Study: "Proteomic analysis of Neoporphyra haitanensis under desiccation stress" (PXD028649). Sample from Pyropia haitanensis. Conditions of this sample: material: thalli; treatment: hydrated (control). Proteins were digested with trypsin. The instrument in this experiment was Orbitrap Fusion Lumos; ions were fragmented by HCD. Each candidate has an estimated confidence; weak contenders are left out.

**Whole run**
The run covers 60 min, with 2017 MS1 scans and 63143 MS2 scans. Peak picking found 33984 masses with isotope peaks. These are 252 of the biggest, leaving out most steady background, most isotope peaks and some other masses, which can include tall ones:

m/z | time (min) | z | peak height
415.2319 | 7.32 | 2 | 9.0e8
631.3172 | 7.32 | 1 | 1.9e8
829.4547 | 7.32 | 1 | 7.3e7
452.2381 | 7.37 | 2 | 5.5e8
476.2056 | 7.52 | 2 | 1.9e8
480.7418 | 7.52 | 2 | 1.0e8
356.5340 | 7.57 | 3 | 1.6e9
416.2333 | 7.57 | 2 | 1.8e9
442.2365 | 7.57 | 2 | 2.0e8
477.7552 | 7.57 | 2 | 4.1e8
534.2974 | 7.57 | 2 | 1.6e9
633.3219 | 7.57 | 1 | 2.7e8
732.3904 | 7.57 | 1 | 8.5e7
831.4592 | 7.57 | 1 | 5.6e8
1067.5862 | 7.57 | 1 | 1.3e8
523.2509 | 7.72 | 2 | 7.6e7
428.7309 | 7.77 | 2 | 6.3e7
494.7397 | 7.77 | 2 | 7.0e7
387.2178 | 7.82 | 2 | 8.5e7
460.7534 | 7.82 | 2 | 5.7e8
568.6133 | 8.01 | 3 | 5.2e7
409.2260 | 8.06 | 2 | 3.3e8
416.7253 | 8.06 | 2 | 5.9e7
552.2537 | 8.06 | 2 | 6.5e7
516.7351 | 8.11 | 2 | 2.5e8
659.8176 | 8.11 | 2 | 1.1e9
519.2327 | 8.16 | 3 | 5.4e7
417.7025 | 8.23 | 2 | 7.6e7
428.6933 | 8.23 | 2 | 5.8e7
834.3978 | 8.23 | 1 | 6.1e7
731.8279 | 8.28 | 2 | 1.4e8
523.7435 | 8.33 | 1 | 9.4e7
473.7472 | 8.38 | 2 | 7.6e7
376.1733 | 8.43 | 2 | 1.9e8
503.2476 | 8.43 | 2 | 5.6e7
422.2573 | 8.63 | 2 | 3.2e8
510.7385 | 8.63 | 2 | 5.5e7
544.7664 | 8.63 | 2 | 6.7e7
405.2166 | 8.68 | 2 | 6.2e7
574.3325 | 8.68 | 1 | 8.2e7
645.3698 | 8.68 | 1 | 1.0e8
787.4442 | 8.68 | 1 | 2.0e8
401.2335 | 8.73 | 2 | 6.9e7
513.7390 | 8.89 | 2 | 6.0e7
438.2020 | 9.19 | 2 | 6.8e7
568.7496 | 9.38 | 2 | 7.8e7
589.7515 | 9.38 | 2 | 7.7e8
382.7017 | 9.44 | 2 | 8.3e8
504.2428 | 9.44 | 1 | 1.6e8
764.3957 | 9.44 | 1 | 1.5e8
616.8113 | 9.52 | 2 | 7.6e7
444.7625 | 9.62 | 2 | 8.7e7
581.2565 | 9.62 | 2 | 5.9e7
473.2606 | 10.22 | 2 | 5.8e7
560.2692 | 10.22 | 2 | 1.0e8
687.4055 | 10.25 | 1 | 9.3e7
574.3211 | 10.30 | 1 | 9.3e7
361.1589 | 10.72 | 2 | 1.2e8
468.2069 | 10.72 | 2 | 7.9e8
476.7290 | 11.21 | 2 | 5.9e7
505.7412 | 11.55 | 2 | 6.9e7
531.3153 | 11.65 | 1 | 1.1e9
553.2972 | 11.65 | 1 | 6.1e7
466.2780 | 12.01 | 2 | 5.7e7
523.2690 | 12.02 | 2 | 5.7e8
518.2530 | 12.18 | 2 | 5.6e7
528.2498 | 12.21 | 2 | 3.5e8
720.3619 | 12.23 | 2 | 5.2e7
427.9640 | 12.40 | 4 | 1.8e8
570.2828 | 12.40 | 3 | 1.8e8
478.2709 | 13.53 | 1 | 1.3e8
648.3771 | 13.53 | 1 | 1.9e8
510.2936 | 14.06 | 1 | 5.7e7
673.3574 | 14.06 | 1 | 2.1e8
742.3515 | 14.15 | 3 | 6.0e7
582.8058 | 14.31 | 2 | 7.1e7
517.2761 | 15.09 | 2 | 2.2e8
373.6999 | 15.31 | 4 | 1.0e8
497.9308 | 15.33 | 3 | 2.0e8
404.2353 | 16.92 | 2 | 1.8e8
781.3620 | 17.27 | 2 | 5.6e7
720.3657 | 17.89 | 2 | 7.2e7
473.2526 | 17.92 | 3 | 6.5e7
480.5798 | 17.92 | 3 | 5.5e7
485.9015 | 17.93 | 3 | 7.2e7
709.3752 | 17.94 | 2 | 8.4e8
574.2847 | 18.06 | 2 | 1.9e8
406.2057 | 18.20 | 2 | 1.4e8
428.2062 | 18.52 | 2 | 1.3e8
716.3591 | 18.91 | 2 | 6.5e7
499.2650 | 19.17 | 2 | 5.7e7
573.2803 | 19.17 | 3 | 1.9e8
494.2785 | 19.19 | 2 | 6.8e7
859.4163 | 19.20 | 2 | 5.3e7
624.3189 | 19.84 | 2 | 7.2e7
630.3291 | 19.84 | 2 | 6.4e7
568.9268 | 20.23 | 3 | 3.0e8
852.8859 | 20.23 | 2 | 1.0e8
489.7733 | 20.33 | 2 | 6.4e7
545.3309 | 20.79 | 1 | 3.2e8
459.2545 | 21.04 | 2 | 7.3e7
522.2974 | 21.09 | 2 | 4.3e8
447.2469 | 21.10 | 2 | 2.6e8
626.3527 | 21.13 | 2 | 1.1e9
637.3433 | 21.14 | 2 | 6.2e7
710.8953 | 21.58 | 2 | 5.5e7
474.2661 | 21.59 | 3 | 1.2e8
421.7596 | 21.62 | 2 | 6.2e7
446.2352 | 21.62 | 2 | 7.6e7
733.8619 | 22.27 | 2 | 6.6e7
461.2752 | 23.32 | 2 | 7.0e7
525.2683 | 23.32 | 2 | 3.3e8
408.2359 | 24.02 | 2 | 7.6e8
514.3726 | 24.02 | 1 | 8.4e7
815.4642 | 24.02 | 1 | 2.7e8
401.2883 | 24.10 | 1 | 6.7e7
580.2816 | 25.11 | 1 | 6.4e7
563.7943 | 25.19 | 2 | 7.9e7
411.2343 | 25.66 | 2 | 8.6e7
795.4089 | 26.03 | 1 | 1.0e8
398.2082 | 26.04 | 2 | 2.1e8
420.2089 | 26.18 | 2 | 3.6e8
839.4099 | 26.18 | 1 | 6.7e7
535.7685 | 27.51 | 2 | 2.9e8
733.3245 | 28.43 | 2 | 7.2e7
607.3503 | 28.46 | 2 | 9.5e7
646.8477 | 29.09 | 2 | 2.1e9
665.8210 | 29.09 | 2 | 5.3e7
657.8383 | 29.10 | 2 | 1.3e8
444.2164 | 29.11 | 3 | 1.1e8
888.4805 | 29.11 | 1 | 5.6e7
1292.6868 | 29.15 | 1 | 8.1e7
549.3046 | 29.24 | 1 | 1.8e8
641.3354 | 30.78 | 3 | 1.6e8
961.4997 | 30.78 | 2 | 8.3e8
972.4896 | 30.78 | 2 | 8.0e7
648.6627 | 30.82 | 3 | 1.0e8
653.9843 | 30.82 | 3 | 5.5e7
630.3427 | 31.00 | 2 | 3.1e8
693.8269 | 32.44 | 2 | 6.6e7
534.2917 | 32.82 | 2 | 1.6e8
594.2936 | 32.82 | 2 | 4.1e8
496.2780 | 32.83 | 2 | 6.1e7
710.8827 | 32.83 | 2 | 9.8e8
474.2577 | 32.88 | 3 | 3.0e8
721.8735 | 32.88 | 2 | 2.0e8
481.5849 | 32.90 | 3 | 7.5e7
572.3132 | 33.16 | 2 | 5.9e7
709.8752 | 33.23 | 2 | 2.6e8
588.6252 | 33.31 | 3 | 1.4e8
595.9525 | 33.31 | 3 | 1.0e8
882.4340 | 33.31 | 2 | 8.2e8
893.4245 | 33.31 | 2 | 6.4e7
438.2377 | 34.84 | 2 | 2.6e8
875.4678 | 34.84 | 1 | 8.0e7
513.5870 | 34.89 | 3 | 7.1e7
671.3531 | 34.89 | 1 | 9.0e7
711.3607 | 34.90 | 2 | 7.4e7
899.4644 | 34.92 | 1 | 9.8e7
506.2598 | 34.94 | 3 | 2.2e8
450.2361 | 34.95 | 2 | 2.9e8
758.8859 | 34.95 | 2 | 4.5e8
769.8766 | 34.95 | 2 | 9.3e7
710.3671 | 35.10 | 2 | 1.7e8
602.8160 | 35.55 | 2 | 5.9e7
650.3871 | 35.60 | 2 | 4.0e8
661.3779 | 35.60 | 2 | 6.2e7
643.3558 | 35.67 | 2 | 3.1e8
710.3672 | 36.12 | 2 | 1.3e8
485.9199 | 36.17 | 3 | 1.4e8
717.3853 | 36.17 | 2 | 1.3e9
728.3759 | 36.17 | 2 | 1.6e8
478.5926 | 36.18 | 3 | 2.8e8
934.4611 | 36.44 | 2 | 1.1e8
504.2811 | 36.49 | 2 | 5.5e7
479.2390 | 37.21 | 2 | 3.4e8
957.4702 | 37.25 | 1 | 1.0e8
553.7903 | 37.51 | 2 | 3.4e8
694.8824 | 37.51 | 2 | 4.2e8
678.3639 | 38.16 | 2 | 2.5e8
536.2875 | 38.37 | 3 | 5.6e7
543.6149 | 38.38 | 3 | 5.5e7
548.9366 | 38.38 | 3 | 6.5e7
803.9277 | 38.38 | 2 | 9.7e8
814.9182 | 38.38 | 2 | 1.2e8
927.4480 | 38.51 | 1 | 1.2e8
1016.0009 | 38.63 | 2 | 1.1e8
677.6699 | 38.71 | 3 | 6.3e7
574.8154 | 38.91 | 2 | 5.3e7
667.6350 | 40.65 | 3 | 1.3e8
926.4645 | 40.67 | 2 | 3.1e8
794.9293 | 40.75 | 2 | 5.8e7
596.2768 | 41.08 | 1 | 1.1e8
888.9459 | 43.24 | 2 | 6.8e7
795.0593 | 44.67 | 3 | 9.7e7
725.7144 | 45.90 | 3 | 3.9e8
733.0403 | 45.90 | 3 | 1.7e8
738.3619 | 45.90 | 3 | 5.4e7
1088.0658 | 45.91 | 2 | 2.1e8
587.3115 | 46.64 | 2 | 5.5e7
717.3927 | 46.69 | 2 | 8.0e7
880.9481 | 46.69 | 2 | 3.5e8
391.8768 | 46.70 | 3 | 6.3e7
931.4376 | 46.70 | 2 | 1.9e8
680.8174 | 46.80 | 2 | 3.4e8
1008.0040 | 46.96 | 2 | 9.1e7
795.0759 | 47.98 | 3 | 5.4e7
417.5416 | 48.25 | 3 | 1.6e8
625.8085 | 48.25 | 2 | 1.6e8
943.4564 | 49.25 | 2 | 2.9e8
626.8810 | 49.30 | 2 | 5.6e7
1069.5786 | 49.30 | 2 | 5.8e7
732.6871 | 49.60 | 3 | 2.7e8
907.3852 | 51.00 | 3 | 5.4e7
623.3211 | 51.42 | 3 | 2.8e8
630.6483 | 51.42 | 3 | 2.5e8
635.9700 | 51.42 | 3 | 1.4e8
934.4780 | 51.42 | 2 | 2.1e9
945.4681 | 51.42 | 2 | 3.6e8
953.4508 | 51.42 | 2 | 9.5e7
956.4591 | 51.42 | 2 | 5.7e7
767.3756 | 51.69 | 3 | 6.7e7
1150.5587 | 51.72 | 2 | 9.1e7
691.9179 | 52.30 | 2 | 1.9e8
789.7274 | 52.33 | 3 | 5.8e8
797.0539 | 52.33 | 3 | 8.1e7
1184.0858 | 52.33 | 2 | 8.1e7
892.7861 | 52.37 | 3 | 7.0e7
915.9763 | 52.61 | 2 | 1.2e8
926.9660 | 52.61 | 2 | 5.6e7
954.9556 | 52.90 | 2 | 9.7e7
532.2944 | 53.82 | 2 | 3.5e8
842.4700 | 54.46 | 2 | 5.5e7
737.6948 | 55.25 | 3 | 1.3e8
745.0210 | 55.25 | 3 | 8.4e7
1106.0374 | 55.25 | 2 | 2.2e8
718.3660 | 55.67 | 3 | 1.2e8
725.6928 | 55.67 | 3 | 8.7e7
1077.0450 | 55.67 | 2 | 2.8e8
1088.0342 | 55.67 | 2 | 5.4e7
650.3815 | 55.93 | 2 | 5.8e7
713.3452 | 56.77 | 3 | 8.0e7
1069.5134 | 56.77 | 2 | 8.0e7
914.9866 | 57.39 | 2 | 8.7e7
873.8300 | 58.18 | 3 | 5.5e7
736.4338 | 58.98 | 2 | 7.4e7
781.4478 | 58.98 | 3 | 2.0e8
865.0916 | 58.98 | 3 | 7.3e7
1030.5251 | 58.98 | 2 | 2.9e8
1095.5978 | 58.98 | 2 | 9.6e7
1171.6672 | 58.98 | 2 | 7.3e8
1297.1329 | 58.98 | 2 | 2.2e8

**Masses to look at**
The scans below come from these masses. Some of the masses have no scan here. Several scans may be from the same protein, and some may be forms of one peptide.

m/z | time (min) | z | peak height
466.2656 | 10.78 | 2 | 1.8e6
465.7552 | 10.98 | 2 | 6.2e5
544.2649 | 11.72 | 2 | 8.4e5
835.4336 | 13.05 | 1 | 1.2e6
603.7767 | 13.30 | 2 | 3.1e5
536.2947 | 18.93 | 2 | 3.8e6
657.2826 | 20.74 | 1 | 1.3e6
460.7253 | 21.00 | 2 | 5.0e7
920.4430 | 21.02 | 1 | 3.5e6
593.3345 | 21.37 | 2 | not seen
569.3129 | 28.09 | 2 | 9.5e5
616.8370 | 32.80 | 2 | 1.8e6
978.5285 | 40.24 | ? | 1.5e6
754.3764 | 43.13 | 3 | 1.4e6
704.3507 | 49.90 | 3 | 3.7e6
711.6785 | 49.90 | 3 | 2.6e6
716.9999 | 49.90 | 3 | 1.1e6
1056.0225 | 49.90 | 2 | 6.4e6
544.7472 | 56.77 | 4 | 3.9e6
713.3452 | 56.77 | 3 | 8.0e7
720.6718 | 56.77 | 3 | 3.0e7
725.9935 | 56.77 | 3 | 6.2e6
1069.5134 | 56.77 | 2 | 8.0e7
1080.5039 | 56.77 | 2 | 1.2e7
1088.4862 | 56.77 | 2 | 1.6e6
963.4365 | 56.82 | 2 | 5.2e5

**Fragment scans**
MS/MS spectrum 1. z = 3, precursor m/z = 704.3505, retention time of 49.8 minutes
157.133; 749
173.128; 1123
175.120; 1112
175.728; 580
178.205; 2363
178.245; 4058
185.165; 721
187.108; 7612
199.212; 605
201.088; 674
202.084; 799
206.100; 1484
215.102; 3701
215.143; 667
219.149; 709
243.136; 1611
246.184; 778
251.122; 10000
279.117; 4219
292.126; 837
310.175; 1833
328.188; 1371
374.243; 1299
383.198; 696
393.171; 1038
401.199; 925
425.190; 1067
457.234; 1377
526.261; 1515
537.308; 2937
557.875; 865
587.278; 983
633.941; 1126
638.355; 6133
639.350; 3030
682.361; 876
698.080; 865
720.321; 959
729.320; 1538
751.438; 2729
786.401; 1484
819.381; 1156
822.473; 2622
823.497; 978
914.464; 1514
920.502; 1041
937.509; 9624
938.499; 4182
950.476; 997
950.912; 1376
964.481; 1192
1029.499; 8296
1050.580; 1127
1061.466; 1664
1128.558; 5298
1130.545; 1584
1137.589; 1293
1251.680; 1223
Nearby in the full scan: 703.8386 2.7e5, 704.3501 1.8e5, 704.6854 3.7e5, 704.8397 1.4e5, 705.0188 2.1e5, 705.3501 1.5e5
Ions assigned: 246.184 -> y2 +VK, 374.243 -> y3 +Q, 537.308 -> y4 +Y, 638.355 -> y5 +T, 751.438 -> y6 +I, 822.473 -> y7 +A, 937.509 -> y8 +D, 1050.580 -> y9 +I, 1251.680 -> y11 +NS, 215.102 -> b2 +DV, 328.188 -> b3 +L, 457.234 -> b4 +E, 1061.466 -> b10, 310.175 -> b3-H2O, 187.108 -> a2
Interpretation: DVLEANSMNSIDAITYQVK (prob. 0.99)
From: Cytochrome c6 (petJ, M9PRP8, Pyropia haitanensis)

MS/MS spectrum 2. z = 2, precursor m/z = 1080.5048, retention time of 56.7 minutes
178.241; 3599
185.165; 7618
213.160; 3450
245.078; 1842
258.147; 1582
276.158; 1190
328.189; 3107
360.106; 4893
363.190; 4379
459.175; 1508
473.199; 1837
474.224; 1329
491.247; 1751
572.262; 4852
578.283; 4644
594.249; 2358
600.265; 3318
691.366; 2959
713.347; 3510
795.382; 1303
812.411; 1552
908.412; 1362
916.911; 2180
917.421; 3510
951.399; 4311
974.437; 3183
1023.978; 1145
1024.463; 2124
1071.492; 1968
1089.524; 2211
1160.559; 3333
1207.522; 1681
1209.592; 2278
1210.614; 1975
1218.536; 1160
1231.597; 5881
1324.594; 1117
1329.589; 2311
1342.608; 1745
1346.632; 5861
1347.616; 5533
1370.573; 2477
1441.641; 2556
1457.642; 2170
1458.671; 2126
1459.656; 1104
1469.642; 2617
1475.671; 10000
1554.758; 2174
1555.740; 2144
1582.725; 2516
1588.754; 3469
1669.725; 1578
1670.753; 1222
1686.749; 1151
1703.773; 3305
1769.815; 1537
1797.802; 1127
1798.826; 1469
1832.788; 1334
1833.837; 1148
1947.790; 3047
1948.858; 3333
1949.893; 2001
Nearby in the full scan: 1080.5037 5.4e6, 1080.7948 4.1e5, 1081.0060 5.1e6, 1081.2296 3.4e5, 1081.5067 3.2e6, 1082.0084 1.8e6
Ions assigned: 276.158 -> y2 +EK, 363.190 -> y3 +S, 491.247 -> y4 +Q, 578.283 -> y5 +S, 691.366 -> y6 +L, 1209.592 -> y11, 1346.632 -> y12 +D(na), 1475.671 -> y13 +E, 1588.754 -> y14 +I, 1703.773 -> y15 +D, 1832.788 -> y16 +E, 916.911 -> y16++, 974.437 -> y17++ +D, 1023.978 -> y18++ +V, 213.160 -> b2 +LV, 328.189 -> b3 +D, 572.262 -> b5 +ED, 951.399 -> b8 +IED(na), 1207.522 -> b11 +AAN, 1370.573 -> b12 +Y, 1469.642 -> b13 +V, 1582.725 -> b14 +L, 1669.725 -> b15 +S, 1797.802 -> b16 +Q, 258.147 -> y2-H2O, 474.224 -> y4-NH3, 1329.589 -> y12-NH3, 1457.642 -> y13-H2O, 1686.749 -> y15-NH3, 908.412 -> y16-NH3++, 185.165 -> a2, 1071.492 -> precursor-H2O++, 245.078 -> int. DE, 360.106 -> int. DED, 459.175 -> int. VDED
Interpretation: LVDEDIEDAANYVLSQSEK plus a sodium ion in place of a proton (+21.982 Da), site not determined (prob. 0.90)
From: Cytochrome c6 (petJ, M9PRP8, Pyropia haitanensis)

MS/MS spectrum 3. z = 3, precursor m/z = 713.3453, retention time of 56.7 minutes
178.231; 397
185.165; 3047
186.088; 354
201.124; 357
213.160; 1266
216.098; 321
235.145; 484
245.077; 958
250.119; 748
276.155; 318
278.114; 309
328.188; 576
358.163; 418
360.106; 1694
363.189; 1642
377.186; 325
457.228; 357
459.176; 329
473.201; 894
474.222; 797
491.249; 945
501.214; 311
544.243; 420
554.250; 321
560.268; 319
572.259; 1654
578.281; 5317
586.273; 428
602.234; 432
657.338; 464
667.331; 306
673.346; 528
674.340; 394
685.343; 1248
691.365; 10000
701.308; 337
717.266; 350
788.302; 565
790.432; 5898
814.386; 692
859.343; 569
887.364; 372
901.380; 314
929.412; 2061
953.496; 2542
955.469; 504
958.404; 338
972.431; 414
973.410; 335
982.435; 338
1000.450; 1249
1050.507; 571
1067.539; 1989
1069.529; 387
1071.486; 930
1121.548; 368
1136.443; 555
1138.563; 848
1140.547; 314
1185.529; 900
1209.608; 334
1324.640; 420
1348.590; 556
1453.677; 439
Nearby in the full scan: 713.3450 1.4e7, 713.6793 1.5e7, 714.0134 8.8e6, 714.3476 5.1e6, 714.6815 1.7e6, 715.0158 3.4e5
Relative to scan 2, this peptide measures about 21.98 Da lighter. Recurring here: scan 2's b3, b5, y2, y3, y4, y5, y6 and y11. Shifted by that mass: scan 2's b8 to 929.412, b11 to 1185.529, b12 to 1348.590, y12 to 1324.640, y13 to 1453.677.
Ions assigned: 276.155 -> y2 +EK, 363.189 -> y3 +S, 491.249 -> y4 +Q, 578.281 -> y5 +S, 691.365 -> y6 +L, 790.432 -> y7 +V, 953.496 -> y8 +Y, 1067.539 -> y9 +N, 1209.608 -> y11 +AA, 1324.640 -> y12 +D, 1453.677 -> y13 +E, 213.160 -> b2 +LV, 328.188 -> b3 +D, 457.228 -> b4 +E, 572.259 -> b5 +D, 685.343 -> b6 +I, 814.386 -> b7 +E, 929.412 -> b8 +D, 1000.450 -> b9 +A, 1071.486 -> b10 +A, 1185.529 -> b11 +N, 1348.590 -> b12 +Y, 474.222 -> y4-NH3, 560.268 -> y5-H2O, 673.346 -> y6-H2O, 674.340 -> y6-NH3, 1050.507 -> y9-NH3, 1121.548 -> y10-NH3, 554.250 -> b5-H2O, 667.331 -> b6-H2O, 982.435 -> b9-H2O, 185.165 -> a2, 186.088 -> int. AN, 201.124 -> int. LS, 216.098 -> int. SQ, 245.077 -> int. DE, 250.119 -> int. NY-CO, 278.114 -> int. NY, 358.163 -> int. EDI, 360.106 -> int. DED, 377.186 -> int. NYV, 459.176 -> int. VDED
Interpretation: LVDEDIEDAANYVLSQSEK (prob. 0.99)
From: Cytochrome c6 (petJ, M9PRP8, Pyropia haitanensis)

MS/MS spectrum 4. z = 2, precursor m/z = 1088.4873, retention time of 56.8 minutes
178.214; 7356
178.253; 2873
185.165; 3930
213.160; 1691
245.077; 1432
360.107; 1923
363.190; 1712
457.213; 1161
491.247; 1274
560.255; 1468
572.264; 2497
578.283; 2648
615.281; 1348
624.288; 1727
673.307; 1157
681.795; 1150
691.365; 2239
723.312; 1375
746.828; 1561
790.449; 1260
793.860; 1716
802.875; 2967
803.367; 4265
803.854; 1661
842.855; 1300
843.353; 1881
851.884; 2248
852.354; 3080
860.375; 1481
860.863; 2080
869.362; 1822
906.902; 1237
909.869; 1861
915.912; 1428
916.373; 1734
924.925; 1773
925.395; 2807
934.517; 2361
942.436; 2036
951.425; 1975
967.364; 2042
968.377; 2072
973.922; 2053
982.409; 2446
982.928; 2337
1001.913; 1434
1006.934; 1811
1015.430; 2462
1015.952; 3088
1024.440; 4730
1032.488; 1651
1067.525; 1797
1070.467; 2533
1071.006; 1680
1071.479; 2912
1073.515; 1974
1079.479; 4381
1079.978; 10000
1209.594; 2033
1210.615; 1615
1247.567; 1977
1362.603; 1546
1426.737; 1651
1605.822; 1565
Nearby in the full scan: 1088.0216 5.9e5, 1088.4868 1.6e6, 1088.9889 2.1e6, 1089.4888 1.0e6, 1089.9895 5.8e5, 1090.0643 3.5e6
Compared with scan 3, the neutral mass is about 37.95 Da heavier. Shared peaks include that scan's b2, b5, y3, y4, y5, y6, y9 and y11. Moved by the same mass: that scan's b8 to 967.364, y12 to 1362.603.
Ions assigned: 363.190 -> y3 +SEK, 491.247 -> y4 +Q, 578.283 -> y5 +S, 691.365 -> y6 +L, 1067.525 -> y9 +NYV, 1209.594 -> y11 +AA, 1362.603 -> y12 +D(ca), 681.795 -> y12++, 802.875 -> y14++ +IE, 860.375 -> y15++ +D, 982.409 -> y17++ +DE, 213.160 -> b2 +LV, 572.264 -> b5 +DED, 967.364 -> b8 +IED(ca), 793.860 -> y14-H2O++, 916.373 -> y16-NH3++, 185.165 -> a2, 1079.479 -> precursor-H2O++, 1079.978 -> precursor-NH3++, 360.107 -> int. DED
Interpretation: LVDEDIEDAANYVLSQSEK and a calcium ion in place of two protons (+37.947 Da), position not fixed by the fragments (prob. 0.90)
From: Cytochrome c6 (petJ, M9PRP8, Pyropia haitanensis)

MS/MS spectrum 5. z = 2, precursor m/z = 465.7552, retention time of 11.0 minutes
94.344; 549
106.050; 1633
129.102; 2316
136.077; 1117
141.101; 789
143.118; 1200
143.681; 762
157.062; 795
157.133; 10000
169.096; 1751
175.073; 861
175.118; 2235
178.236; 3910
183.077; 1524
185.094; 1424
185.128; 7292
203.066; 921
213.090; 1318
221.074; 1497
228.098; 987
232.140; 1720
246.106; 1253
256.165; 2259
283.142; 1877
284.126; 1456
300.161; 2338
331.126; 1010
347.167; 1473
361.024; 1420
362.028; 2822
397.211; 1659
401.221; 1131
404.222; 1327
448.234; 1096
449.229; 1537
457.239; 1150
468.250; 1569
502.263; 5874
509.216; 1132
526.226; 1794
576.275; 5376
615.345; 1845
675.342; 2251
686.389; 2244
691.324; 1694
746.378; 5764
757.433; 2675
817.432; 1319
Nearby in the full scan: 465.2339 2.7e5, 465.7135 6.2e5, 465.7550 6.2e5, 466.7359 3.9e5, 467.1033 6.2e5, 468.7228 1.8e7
Ions assigned: 175.118 -> y1 +R, 404.222 -> y4 +SAA, 675.342 -> y7 +EAA, 746.378 -> y8 +A, 185.128 -> b2 +LA, 256.165 -> b3 +A, 300.161 -> y3-NH3, 157.133 -> a2, 457.239 -> precursor-NH3++
Interpretation: LAAEAASAAR (prob. 0.70)
From: Uncharacterized protein (I4F81_003438, A0ACC3BTH2, Pyropia yezoensis), if the peptide is right

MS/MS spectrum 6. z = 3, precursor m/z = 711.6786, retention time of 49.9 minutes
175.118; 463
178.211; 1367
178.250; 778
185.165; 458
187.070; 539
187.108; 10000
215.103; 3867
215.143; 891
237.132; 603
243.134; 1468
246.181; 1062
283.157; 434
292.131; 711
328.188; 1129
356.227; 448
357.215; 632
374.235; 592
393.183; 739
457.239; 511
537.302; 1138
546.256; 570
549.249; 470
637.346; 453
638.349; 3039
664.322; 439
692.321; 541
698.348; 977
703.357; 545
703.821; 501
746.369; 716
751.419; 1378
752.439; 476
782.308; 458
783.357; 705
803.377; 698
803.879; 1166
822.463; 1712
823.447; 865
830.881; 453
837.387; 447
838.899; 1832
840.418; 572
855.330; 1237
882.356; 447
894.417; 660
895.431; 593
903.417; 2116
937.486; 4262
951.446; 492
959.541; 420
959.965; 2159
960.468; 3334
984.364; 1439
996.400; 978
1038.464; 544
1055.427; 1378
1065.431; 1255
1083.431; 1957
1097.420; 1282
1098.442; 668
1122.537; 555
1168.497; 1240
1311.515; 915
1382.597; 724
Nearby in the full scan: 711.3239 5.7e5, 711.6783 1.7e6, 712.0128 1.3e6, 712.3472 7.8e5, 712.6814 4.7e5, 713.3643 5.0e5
Ions assigned: none made
Interpretation: unknown

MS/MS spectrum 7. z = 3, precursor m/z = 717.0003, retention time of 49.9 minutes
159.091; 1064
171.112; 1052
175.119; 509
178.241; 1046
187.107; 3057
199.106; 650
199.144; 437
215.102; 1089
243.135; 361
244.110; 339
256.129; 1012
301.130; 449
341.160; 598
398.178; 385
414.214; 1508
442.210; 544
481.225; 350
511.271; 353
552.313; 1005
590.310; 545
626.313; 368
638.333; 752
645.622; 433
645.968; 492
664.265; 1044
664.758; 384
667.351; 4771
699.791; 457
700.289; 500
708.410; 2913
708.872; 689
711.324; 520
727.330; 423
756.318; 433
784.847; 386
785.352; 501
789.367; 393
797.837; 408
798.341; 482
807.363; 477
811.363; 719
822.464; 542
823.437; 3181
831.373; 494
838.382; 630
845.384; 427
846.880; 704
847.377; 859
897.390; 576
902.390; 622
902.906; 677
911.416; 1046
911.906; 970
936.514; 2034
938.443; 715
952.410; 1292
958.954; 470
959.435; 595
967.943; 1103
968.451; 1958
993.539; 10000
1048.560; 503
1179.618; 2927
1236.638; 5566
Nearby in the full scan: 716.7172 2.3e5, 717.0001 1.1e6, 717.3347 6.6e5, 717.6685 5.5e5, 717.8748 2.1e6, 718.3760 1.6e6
Ions assigned: 822.464 -> y7, 811.363 -> y14++, 846.880 -> y15++ +A, 967.943 -> y17++ +LE, 215.102 -> b2 +DV, 902.390 -> y16-H2O++, 959.435 -> y17-NH3++, 187.107 -> a2, 711.324 -> precursor-NH3+++, 847.377 -> y15++ iso1, 968.451 -> y17++ iso1
Interpretation: DVLEANSMNSIDAITYQVK + a calcium ion in place of two protons (+37.947 Da) (site open) (prob. 0.35)
From: Cytochrome c6 (petJ, M9PRP8, Pyropia haitanensis), if the peptide is right

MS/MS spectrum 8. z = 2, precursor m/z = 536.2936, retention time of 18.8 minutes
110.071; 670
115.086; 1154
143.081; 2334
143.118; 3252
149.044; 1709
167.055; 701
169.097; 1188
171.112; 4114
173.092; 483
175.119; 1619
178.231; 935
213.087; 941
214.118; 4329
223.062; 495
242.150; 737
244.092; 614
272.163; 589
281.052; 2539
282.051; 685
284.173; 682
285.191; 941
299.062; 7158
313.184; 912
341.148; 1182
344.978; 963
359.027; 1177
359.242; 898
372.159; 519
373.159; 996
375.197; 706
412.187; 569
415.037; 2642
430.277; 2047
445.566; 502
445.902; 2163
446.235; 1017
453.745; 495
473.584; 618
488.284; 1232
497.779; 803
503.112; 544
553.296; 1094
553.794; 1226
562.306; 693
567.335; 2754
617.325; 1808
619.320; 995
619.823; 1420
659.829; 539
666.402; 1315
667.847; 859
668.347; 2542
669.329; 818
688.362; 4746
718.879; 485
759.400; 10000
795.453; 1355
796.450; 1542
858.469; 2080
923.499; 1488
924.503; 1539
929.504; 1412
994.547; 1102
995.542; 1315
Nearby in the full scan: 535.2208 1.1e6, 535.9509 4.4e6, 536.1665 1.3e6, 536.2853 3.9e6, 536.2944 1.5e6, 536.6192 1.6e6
Ions assigned: none made
Interpretation: not identified

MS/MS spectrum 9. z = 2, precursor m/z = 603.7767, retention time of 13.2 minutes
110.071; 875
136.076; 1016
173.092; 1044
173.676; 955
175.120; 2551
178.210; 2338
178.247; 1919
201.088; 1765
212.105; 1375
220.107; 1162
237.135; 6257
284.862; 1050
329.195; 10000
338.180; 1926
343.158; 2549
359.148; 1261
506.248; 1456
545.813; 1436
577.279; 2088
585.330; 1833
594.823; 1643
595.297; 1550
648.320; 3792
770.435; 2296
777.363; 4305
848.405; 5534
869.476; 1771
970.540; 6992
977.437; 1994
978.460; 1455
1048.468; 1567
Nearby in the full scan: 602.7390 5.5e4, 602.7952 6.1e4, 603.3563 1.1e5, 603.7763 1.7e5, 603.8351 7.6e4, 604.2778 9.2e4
Ions assigned: 175.120 -> y1 +R, 506.248 -> y4 +MAE, 577.279 -> y5 +A, 648.320 -> y6 +A, 777.363 -> y7 +E, 848.405 -> y8 +A, 977.437 -> y9 +E, 1048.468 -> y10 +A, 212.105 -> b3-H2O
Interpretation: ASAEAEAAMAER (prob. 0.99)
From: Uncharacterized protein (I4F81_003438, A0ACC3BTH2, Pyropia yezoensis)

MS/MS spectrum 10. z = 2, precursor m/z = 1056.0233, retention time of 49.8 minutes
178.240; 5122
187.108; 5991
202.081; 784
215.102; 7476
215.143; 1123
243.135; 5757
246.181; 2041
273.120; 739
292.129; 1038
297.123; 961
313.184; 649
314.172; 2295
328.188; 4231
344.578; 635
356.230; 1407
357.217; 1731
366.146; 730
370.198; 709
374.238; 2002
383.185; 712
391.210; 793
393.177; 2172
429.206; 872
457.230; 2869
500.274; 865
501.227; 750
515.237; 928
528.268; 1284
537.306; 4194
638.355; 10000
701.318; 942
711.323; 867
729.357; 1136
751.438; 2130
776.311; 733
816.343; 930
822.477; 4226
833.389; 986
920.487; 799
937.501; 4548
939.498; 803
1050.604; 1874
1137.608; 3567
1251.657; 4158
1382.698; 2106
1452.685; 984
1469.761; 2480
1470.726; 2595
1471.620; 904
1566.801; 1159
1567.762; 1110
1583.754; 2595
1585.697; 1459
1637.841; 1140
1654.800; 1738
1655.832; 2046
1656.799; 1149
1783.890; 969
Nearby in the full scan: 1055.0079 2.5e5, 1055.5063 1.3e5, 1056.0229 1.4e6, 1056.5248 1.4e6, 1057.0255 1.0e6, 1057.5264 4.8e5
The same neutral mass as scan 1, in a different charge state and at about the same time. The peaks in common include scan 1's y2, y3, y4, y5, y6, y7, y8 and y11.
Ions assigned: 246.181 -> y2 +VK, 374.238 -> y3 +Q, 537.306 -> y4 +Y, 638.355 -> y5 +T, 751.438 -> y6 +I, 822.477 -> y7 +A, 937.501 -> y8 +D, 1137.608 -> y10 +SI, 1251.657 -> y11 +N, 1382.698 -> y12 +M, 1583.754 -> y14 +NS, 1654.800 -> y15 +A, 215.102 -> b2 +DV, 328.188 -> b3 +L, 457.230 -> b4 +E, 528.268 -> b5 +A, 356.230 -> y3-H2O, 357.217 -> y3-NH3, 920.487 -> y8-NH3, 1452.685 -> y13-NH3, 711.323 -> b7-H2O, 187.108 -> a2, 500.274 -> a5, 202.081 -> int. NS, 243.135 -> int. LE, 273.120 -> int. ANS, 292.129 -> int. YQ, 314.172 -> int. LEA, 393.177 -> int. TYQ
Interpretation: DVLEANSMNSIDAITYQVK (prob. 0.99)
From: Cytochrome c6 (petJ, M9PRP8, Pyropia haitanensis)

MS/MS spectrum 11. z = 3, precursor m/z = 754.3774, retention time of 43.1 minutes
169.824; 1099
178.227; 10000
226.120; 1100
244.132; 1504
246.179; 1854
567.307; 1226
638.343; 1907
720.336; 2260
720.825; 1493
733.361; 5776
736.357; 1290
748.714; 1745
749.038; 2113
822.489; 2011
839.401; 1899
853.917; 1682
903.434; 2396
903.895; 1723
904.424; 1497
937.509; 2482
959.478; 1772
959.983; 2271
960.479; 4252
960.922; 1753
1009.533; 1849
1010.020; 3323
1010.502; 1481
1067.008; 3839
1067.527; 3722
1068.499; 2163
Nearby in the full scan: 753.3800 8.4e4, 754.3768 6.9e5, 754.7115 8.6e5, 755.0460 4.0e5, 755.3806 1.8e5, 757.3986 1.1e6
Ions assigned: 246.179 -> y2 +VK, 638.343 -> y5 +TYQ, 822.489 -> y7 +AI, 937.509 -> y8 +D, 903.434 -> y16++, 959.983 -> y17++ +L, 1067.008 -> y19++ +DV, 244.132 -> b2 +KD, 720.336 -> b13++, 226.120 -> b2-H2O, 853.917 -> b16-H2O++, 748.714 -> precursor-NH3+++, 960.479 -> y17++ iso1
Interpretation: KDVLEANSMNSIDAITYQVK and a sodium ion in place of a proton (+21.982 Da), position not fixed by the fragments (prob. 0.40)
From: Cytochrome c6 (petJ, M9PRP8, Pyropia haitanensis), if the peptide is right

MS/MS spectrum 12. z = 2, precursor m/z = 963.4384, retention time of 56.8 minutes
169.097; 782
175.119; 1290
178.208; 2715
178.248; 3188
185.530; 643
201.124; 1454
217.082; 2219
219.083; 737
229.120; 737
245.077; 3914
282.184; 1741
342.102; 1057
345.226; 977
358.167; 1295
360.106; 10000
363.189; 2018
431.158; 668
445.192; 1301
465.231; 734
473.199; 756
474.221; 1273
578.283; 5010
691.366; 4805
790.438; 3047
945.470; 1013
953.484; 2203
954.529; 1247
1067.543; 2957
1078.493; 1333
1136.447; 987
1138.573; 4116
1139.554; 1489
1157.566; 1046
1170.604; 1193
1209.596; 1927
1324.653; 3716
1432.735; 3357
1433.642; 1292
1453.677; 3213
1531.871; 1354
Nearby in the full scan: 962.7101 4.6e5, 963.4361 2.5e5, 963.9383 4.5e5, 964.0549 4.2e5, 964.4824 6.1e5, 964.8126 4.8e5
Relative to scan 3, this peptide measures about 212.15 Da lighter. Shared peaks include that scan's y5, y6, y7, y8, y9, y11, y12 and y13. Moved by the same mass: that scan's b4 to 245.077 (b2 here), b5 to 360.106 (b3 here), b6 to 473.199 (b4 here), b12 to 1136.447 (b10 here).
Ions assigned: 363.189 -> y3 +SEK, 578.283 -> y5 +SQ, 691.366 -> y6 +L, 790.438 -> y7 +V, 953.484 -> y8 +Y, 1067.543 -> y9 +N, 1138.573 -> y10 +A, 1209.596 -> y11 +A, 1324.653 -> y12 +D, 1453.677 -> y13 +E, 245.077 -> b2 +DE, 360.106 -> b3 +D, 473.199 -> b4 +I, 1136.447 -> b10, 474.221 -> y4-NH3, 342.102 -> b3-H2O, 217.082 -> a2, 201.124 -> int. LS, 229.120 -> int. DI
Interpretation: DEDIEDAANYVLSQSEK (prob. 0.99)
From: Cytochrome c6 (petJ, M9PRP8, Pyropia haitanensis)

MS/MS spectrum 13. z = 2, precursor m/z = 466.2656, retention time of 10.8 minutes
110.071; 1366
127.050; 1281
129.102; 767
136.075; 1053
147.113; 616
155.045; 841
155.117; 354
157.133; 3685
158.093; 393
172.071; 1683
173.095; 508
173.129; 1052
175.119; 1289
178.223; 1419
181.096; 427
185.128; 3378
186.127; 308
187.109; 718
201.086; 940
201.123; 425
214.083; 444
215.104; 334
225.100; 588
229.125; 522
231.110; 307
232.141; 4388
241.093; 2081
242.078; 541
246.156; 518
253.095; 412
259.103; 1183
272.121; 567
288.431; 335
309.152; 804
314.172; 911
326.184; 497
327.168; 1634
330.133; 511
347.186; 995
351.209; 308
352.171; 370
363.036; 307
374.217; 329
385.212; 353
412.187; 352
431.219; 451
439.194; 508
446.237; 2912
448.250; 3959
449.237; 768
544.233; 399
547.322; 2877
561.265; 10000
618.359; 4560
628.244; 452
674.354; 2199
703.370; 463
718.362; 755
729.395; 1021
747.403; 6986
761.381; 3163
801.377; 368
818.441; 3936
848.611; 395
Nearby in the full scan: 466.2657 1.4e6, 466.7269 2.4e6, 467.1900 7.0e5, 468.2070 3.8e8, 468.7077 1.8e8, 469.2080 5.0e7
Ions assigned: 175.119 -> y1 +R, 246.156 -> y2 +A, 448.250 -> y4 +TT, 547.322 -> y5 +V, 618.359 -> y6 +A, 747.403 -> y7 +E, 818.441 -> y8 +A, 185.128 -> b2 +LA, 314.172 -> b3 +E, 385.212 -> b4 +A, 158.093 -> y1-NH3, 229.125 -> y2-NH3, 431.219 -> y4-NH3, 729.395 -> y7-H2O, 157.133 -> a2
Interpretation: LAEAVTTAR (prob. 0.99)
From: Uncharacterized protein (I4F81_003438, A0ACC3BTH2, Pyropia yezoensis)

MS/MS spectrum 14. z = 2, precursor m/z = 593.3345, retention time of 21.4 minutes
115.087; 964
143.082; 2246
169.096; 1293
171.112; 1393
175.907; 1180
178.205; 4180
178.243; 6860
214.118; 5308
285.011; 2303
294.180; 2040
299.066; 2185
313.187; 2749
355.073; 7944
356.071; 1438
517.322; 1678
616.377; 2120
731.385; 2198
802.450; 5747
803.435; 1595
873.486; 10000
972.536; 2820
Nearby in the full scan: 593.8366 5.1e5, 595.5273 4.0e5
Ions assigned: 616.377 -> y5, 802.450 -> y7 +AD, 873.486 -> y8 +A, 972.536 -> y9 +V, 143.082 -> b2 +AA, 214.118 -> b3 +A, 313.187 -> b4 +V, 115.087 -> a2, 171.112 -> int. AV
Interpretation: AAAVAADIAERK (prob. 0.90)
From: Uncharacterized protein (I4F81_003438, A0ACC3BTH2, Pyropia yezoensis)

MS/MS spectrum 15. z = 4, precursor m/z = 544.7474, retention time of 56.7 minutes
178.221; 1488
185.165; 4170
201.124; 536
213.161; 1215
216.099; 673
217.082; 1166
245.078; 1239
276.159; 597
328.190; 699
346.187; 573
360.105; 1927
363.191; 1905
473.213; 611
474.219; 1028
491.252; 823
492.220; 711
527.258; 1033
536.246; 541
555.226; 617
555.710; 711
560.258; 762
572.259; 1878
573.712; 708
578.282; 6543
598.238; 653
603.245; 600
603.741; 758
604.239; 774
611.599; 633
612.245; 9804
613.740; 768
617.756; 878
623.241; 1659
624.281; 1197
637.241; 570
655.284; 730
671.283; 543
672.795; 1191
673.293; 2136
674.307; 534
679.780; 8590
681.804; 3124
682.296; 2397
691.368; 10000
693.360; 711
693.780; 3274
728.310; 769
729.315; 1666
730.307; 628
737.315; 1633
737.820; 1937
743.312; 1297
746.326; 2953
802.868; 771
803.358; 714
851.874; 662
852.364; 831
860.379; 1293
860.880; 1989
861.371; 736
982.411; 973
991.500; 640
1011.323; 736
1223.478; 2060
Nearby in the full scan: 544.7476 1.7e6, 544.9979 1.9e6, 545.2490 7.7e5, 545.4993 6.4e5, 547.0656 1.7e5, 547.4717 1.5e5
The same neutral mass as scan 4, at another charge and at about the same time. The peaks in common include that scan's y3, y4, y5, y6, y12++, y14++, y15++ and y17++.
Ions assigned: 276.159 -> y2 +EK, 363.191 -> y3 +S, 491.252 -> y4 +Q, 578.282 -> y5 +S, 691.368 -> y6 +L, 346.187 -> y6++, 681.804 -> y12++, 746.326 -> y13++ +E, 802.868 -> y14++ +I, 860.379 -> y15++ +D, 982.411 -> y17++ +DE, 213.161 -> b2 +LV, 328.190 -> b3 +D, 572.259 -> b5 +ED, 1223.478 -> b11, 474.219 -> y4-NH3, 672.795 -> y12-H2O++, 673.293 -> y12-NH3++, 737.315 -> y13-H2O++, 737.820 -> y13-NH3++, 851.874 -> y15-NH3++, 185.165 -> a2, 201.124 -> int. LS, 216.099 -> int. SQ, 217.082 -> int. SE, 245.078 -> int. DE, 360.105 -> int. DED, 860.880 -> y15++ iso1
Interpretation: LVDEDIEDAANYVLSQSEK and a calcium ion in place of two protons (+37.947 Da), position not fixed by the fragments (prob. 0.90)
From: Cytochrome c6 (petJ, M9PRP8, Pyropia haitanensis)

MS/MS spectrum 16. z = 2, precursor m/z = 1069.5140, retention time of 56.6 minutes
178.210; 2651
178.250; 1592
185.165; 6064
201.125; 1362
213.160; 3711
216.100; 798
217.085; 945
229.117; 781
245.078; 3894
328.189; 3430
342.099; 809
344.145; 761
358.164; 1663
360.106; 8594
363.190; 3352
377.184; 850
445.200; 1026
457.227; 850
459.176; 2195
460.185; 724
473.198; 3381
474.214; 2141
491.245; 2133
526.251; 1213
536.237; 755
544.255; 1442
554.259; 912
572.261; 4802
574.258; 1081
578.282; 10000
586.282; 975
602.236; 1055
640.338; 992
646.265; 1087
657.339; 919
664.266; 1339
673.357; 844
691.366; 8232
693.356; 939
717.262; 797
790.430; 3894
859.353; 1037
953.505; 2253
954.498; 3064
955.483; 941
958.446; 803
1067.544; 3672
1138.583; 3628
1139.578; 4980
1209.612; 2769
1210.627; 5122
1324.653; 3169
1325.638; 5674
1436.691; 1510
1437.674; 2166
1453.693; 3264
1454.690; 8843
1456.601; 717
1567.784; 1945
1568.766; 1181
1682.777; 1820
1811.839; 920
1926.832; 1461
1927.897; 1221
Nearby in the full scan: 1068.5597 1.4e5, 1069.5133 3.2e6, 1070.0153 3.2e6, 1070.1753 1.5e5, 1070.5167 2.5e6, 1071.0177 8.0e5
The same neutral mass as scan 3, at another charge and at about the same time. Recurring here: scan 3's y5, y6, y7, y8, y9, y11, y12 and y13.
Ions assigned: 363.190 -> y3 +SEK, 491.245 -> y4 +Q, 578.282 -> y5 +S, 691.366 -> y6 +L, 790.430 -> y7 +V, 953.505 -> y8 +Y, 1067.544 -> y9 +N, 1138.583 -> y10 +A, 1209.612 -> y11 +A, 1324.653 -> y12 +D, 1453.693 -> y13 +E, 213.160 -> b2 +LV, 328.189 -> b3 +D, 457.227 -> b4 +E, 572.261 -> b5 +D, 673.357 -> y6-H2O, 185.165 -> a2, 201.125 -> int. LS, 216.100 -> int. SQ, 217.085 -> int. SE, 245.078 -> int. DE, 344.145 -> int. VDE, 358.164 -> int. EDI, 360.106 -> int. DED, 377.184 -> int. NYV, 459.176 -> int. VDED, 1139.578 -> y10 iso1
Interpretation: LVDEDIEDAANYVLSQSEK (prob. 0.99)
From: Cytochrome c6 (petJ, M9PRP8, Pyropia haitanensis)

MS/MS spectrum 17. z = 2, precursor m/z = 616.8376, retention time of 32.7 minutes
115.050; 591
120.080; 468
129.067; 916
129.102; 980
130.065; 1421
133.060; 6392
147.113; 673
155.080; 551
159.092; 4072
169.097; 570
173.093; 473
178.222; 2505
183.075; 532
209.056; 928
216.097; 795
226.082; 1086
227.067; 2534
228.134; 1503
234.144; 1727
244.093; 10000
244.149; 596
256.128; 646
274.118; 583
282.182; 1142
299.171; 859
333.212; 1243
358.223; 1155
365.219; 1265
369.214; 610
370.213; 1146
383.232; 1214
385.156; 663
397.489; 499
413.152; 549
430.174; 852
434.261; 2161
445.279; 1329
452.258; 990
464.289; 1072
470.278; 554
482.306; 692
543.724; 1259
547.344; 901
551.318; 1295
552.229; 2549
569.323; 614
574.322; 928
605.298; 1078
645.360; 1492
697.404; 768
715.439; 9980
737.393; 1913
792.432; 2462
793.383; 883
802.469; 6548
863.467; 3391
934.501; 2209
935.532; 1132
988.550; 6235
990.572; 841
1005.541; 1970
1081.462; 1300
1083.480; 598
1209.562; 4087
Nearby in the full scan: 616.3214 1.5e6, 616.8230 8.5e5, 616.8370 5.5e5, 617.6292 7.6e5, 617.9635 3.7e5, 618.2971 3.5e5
Ions assigned: 147.113 -> y1 +K, 445.279 -> y4 +VQA, 574.322 -> y5 +E, 645.360 -> y6 +A, 792.432 -> y7 +F, 863.467 -> y8 +A, 934.501 -> y9 +A, 1005.541 -> y10 +A, 129.067 -> b2 +AG, 228.134 -> b3 +V, 299.171 -> b4 +A, 370.213 -> b5 +A, 129.102 -> y1-H2O, 120.080 -> imm(F)
Interpretation: AGVAAAFAEVQAK (prob. 0.99)
From: Uncharacterized protein (I4F81_003438, A0ACC3BTH2, Pyropia yezoensis)
Apparently also in the isolation window: DQWSPALTVSK/2 at m/z 616.32, with 234.144 -> y2, 244.093 -> b2, 430.174 -> b3, 434.261 -> y4, 547.344 -> y5, 715.439 -> y7, 802.469 -> y8, 988.550 -> y9

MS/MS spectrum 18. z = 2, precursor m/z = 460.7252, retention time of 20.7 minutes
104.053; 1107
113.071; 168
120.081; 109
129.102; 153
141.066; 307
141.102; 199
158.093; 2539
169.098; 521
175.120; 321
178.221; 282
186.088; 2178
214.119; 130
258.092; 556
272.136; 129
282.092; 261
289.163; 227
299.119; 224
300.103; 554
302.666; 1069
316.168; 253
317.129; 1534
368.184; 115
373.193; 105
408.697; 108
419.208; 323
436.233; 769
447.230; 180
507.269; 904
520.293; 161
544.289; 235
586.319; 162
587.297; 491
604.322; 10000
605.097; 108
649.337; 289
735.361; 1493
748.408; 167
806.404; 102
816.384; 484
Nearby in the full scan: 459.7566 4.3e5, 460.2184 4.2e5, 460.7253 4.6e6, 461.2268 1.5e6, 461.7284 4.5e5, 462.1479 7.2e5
Ions assigned: 175.120 -> y1 +R, 289.163 -> y3 +GG, 436.233 -> y4 +F, 507.269 -> y5 +A, 604.322 -> y6 +P, 302.666 -> y6++, 735.361 -> y7 +M, 368.184 -> y7++, 806.404 -> y8 +A, 186.088 -> b2 +NA, 317.129 -> b3 +M, 272.136 -> y3-NH3, 419.208 -> y4-NH3, 587.297 -> y6-NH3, 299.119 -> b3-H2O, 300.103 -> b3-NH3, 158.093 -> a2, 141.102 -> int. PA-CO, 169.098 -> int. PA, 316.168 -> int. PAF, 104.053 -> imm(M), 120.081 -> imm(F)
Interpretation: NAMPAFGGR (prob. 0.99)
From: Cytochrome c6 (petJ, M9PRP8, Pyropia haitanensis)

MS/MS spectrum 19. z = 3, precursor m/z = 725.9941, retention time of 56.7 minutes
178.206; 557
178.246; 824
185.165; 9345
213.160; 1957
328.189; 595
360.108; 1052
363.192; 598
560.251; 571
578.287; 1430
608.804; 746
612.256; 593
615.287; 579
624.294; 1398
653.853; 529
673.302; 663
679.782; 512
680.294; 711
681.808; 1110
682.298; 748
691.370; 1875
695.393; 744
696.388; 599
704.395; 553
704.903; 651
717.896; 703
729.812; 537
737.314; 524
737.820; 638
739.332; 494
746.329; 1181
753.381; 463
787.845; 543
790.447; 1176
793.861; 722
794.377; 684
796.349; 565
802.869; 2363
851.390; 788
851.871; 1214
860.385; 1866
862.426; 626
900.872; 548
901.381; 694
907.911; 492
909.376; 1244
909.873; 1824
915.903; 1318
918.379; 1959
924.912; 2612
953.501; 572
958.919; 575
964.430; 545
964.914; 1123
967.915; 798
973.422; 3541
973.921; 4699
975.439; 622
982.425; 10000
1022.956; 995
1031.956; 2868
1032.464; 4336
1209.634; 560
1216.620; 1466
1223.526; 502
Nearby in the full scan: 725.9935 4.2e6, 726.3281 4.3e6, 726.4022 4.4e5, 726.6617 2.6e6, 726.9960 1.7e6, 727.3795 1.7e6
Same neutral mass as scan 15, at another charge and at about the same time. Shared peaks include scan 15's y3, y5, y6, y12++, y13++, y14++, y15++ and y17++.
Ions assigned: 363.192 -> y3 +SEK, 578.287 -> y5 +SQ, 691.370 -> y6 +L, 790.447 -> y7 +V, 953.501 -> y8 +Y, 1209.634 -> y11 +AAN, 681.808 -> y12++ +D(ca), 746.329 -> y13++ +E, 802.869 -> y14++ +I, 860.385 -> y15++ +D, 924.912 -> y16++ +E, 982.425 -> y17++ +D, 1031.956 -> y18++ +V, 213.160 -> b2 +LV, 328.189 -> b3 +D, 673.302 -> y12-NH3++, 737.314 -> y13-H2O++, 737.820 -> y13-NH3++, 793.861 -> y14-H2O++, 851.390 -> y15-H2O++, 851.871 -> y15-NH3++, 915.903 -> y16-H2O++, 973.422 -> y17-H2O++, 973.921 -> y17-NH3++, 1022.956 -> y18-H2O++, 185.165 -> a2, 360.108 -> int. DED, 1032.464 -> y18++ iso1
Interpretation: LVDEDIEDAANYVLSQSEK with a calcium ion in place of two protons (+37.947 Da); the site is not settled (prob. 0.90)
From: Cytochrome c6 (petJ, M9PRP8, Pyropia haitanensis)

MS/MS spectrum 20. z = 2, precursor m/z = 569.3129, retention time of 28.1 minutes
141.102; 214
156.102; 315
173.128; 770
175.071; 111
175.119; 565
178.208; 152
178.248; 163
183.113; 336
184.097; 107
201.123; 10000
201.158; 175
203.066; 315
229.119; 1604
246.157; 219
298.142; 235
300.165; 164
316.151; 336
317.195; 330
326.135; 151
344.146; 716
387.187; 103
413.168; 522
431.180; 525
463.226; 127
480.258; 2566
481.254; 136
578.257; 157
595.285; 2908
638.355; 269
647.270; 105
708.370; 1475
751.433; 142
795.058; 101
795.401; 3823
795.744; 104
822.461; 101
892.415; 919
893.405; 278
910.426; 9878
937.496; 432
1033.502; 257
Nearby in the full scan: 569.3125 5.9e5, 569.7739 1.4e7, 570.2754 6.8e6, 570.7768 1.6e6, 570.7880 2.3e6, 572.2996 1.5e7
Relative to scan 1, the neutral mass is about 973.42 Da lighter. Recurring here: that scan's y5, y6, y7 and y8.
Ions assigned: 638.355 -> y5, 751.433 -> y6 +I, 822.461 -> y7 +A, 937.496 -> y8 +D, 201.123 -> b2 +SI, 316.151 -> b3 +D, 387.187 -> b4 +A, 183.113 -> b2-H2O, 298.142 -> b3-H2O, 173.128 -> a2
Interpretation: SIDAITYQVK (prob. 0.65)
From: Cytochrome c6 (petJ, M9PRP8, Pyropia haitanensis), if the peptide is right

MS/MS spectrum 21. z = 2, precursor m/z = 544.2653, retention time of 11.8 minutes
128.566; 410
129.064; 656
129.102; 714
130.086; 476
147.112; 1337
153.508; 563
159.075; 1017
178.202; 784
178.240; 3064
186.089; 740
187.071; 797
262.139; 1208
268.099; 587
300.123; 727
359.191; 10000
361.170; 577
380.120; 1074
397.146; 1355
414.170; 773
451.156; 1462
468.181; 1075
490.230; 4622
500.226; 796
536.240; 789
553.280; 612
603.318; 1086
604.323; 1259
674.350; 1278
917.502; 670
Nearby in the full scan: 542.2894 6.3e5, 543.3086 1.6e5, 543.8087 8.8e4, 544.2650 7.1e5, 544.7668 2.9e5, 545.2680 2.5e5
Ions assigned: 147.112 -> y1 +K, 262.139 -> y2 +D, 359.191 -> y3 +P, 490.230 -> y4 +M, 603.318 -> y5 +I, 674.350 -> y6 +A, 129.064 -> b2 +AG, 186.089 -> b3 +G, 414.170 -> b5 +NN, 129.102 -> y1-H2O, 130.086 -> y1-NH3, 500.226 -> y10-NH3++, 397.146 -> b5-NH3, 468.181 -> b6-NH3
Interpretation: AGGNNAIMPDK (prob. 0.99)
From: Cytochrome c6 (petJ, M9PRP8, Pyropia haitanensis)

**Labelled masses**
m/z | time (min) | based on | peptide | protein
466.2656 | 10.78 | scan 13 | LAEAVTTAR | Uncharacterized protein (A0ACC3BTH2)
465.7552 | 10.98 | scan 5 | LAAEAASAAR (uncertain) | Uncharacterized protein (A0ACC3BTH2), if the peptide is right
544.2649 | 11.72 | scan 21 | AGGNNAIMPDK | petJ
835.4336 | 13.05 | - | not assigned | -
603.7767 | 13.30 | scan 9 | ASAEAEAAMAER | Uncharacterized protein (A0ACC3BTH2)
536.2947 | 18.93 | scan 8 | not assigned | -
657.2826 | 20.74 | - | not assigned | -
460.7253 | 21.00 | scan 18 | NAMPAFGGR | petJ
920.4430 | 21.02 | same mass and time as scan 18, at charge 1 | NAMPAFGGR | petJ
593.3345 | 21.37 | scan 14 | AAAVAADIAERK | Uncharacterized protein (A0ACC3BTH2)
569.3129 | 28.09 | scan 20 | SIDAITYQVK (uncertain) | petJ, if the peptide is right
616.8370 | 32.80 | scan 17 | AGVAAAFAEVQAK | Uncharacterized protein (A0ACC3BTH2)
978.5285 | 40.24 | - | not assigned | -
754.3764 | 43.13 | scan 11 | KDVLEANSMNSIDAITYQVK, carrying a sodium ion in place of a proton (+21.982 Da) at an undetermined site (only a guess) | petJ, if the peptide is right
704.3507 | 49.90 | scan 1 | DVLEANSMNSIDAITYQVK | petJ
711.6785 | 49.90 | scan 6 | not assigned | -
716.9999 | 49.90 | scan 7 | DVLEANSMNSIDAITYQVK with a calcium ion in place of two protons (+37.947 Da) (unlocalised) (only a guess) | petJ, if the peptide is right
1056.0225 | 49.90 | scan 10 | DVLEANSMNSIDAITYQVK | petJ
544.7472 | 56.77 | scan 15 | LVDEDIEDAANYVLSQSEK and a calcium ion in place of two protons (+37.947 Da), position not fixed by the fragments | petJ
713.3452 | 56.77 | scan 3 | LVDEDIEDAANYVLSQSEK | petJ
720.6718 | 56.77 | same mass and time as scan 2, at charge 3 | LVDEDIEDAANYVLSQSEK with a sodium ion in place of a proton (+21.982 Da); the site is not settled | petJ
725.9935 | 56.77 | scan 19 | LVDEDIEDAANYVLSQSEK and a calcium ion in place of two protons (+37.947 Da), position not fixed by the fragments | petJ
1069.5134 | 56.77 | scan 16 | LVDEDIEDAANYVLSQSEK | petJ
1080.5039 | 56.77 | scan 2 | LVDEDIEDAANYVLSQSEK plus a sodium ion in place of a proton (+21.982 Da), site not determined | petJ
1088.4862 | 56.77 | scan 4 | LVDEDIEDAANYVLSQSEK, carrying a calcium ion in place of two protons (+37.947 Da) at an undetermined site | petJ
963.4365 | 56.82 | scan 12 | DEDIEDAANYVLSQSEK | petJ

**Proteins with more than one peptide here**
- Scans 1, 2, 3, 4, 10, 12, 15, 16, 18, 19 and 21: 5 peptides of Cytochrome c6 (petJ, M9PRP8, Pyropia haitanensis). These scans cover residues 44-54, 59-77 and 81-108 of its 110 residues. Scans 7, 11 and 20 may belong here too.
- Scans 9, 13, 14 and 17: 4 peptides of Uncharacterized protein (I4F81_003438, A0ACC3BTH2, Pyropia yezoensis). These scans cover residues 156-167, 340-351, 588-600 and 633-641 of its 768 residues. Scan 5 may belong here too.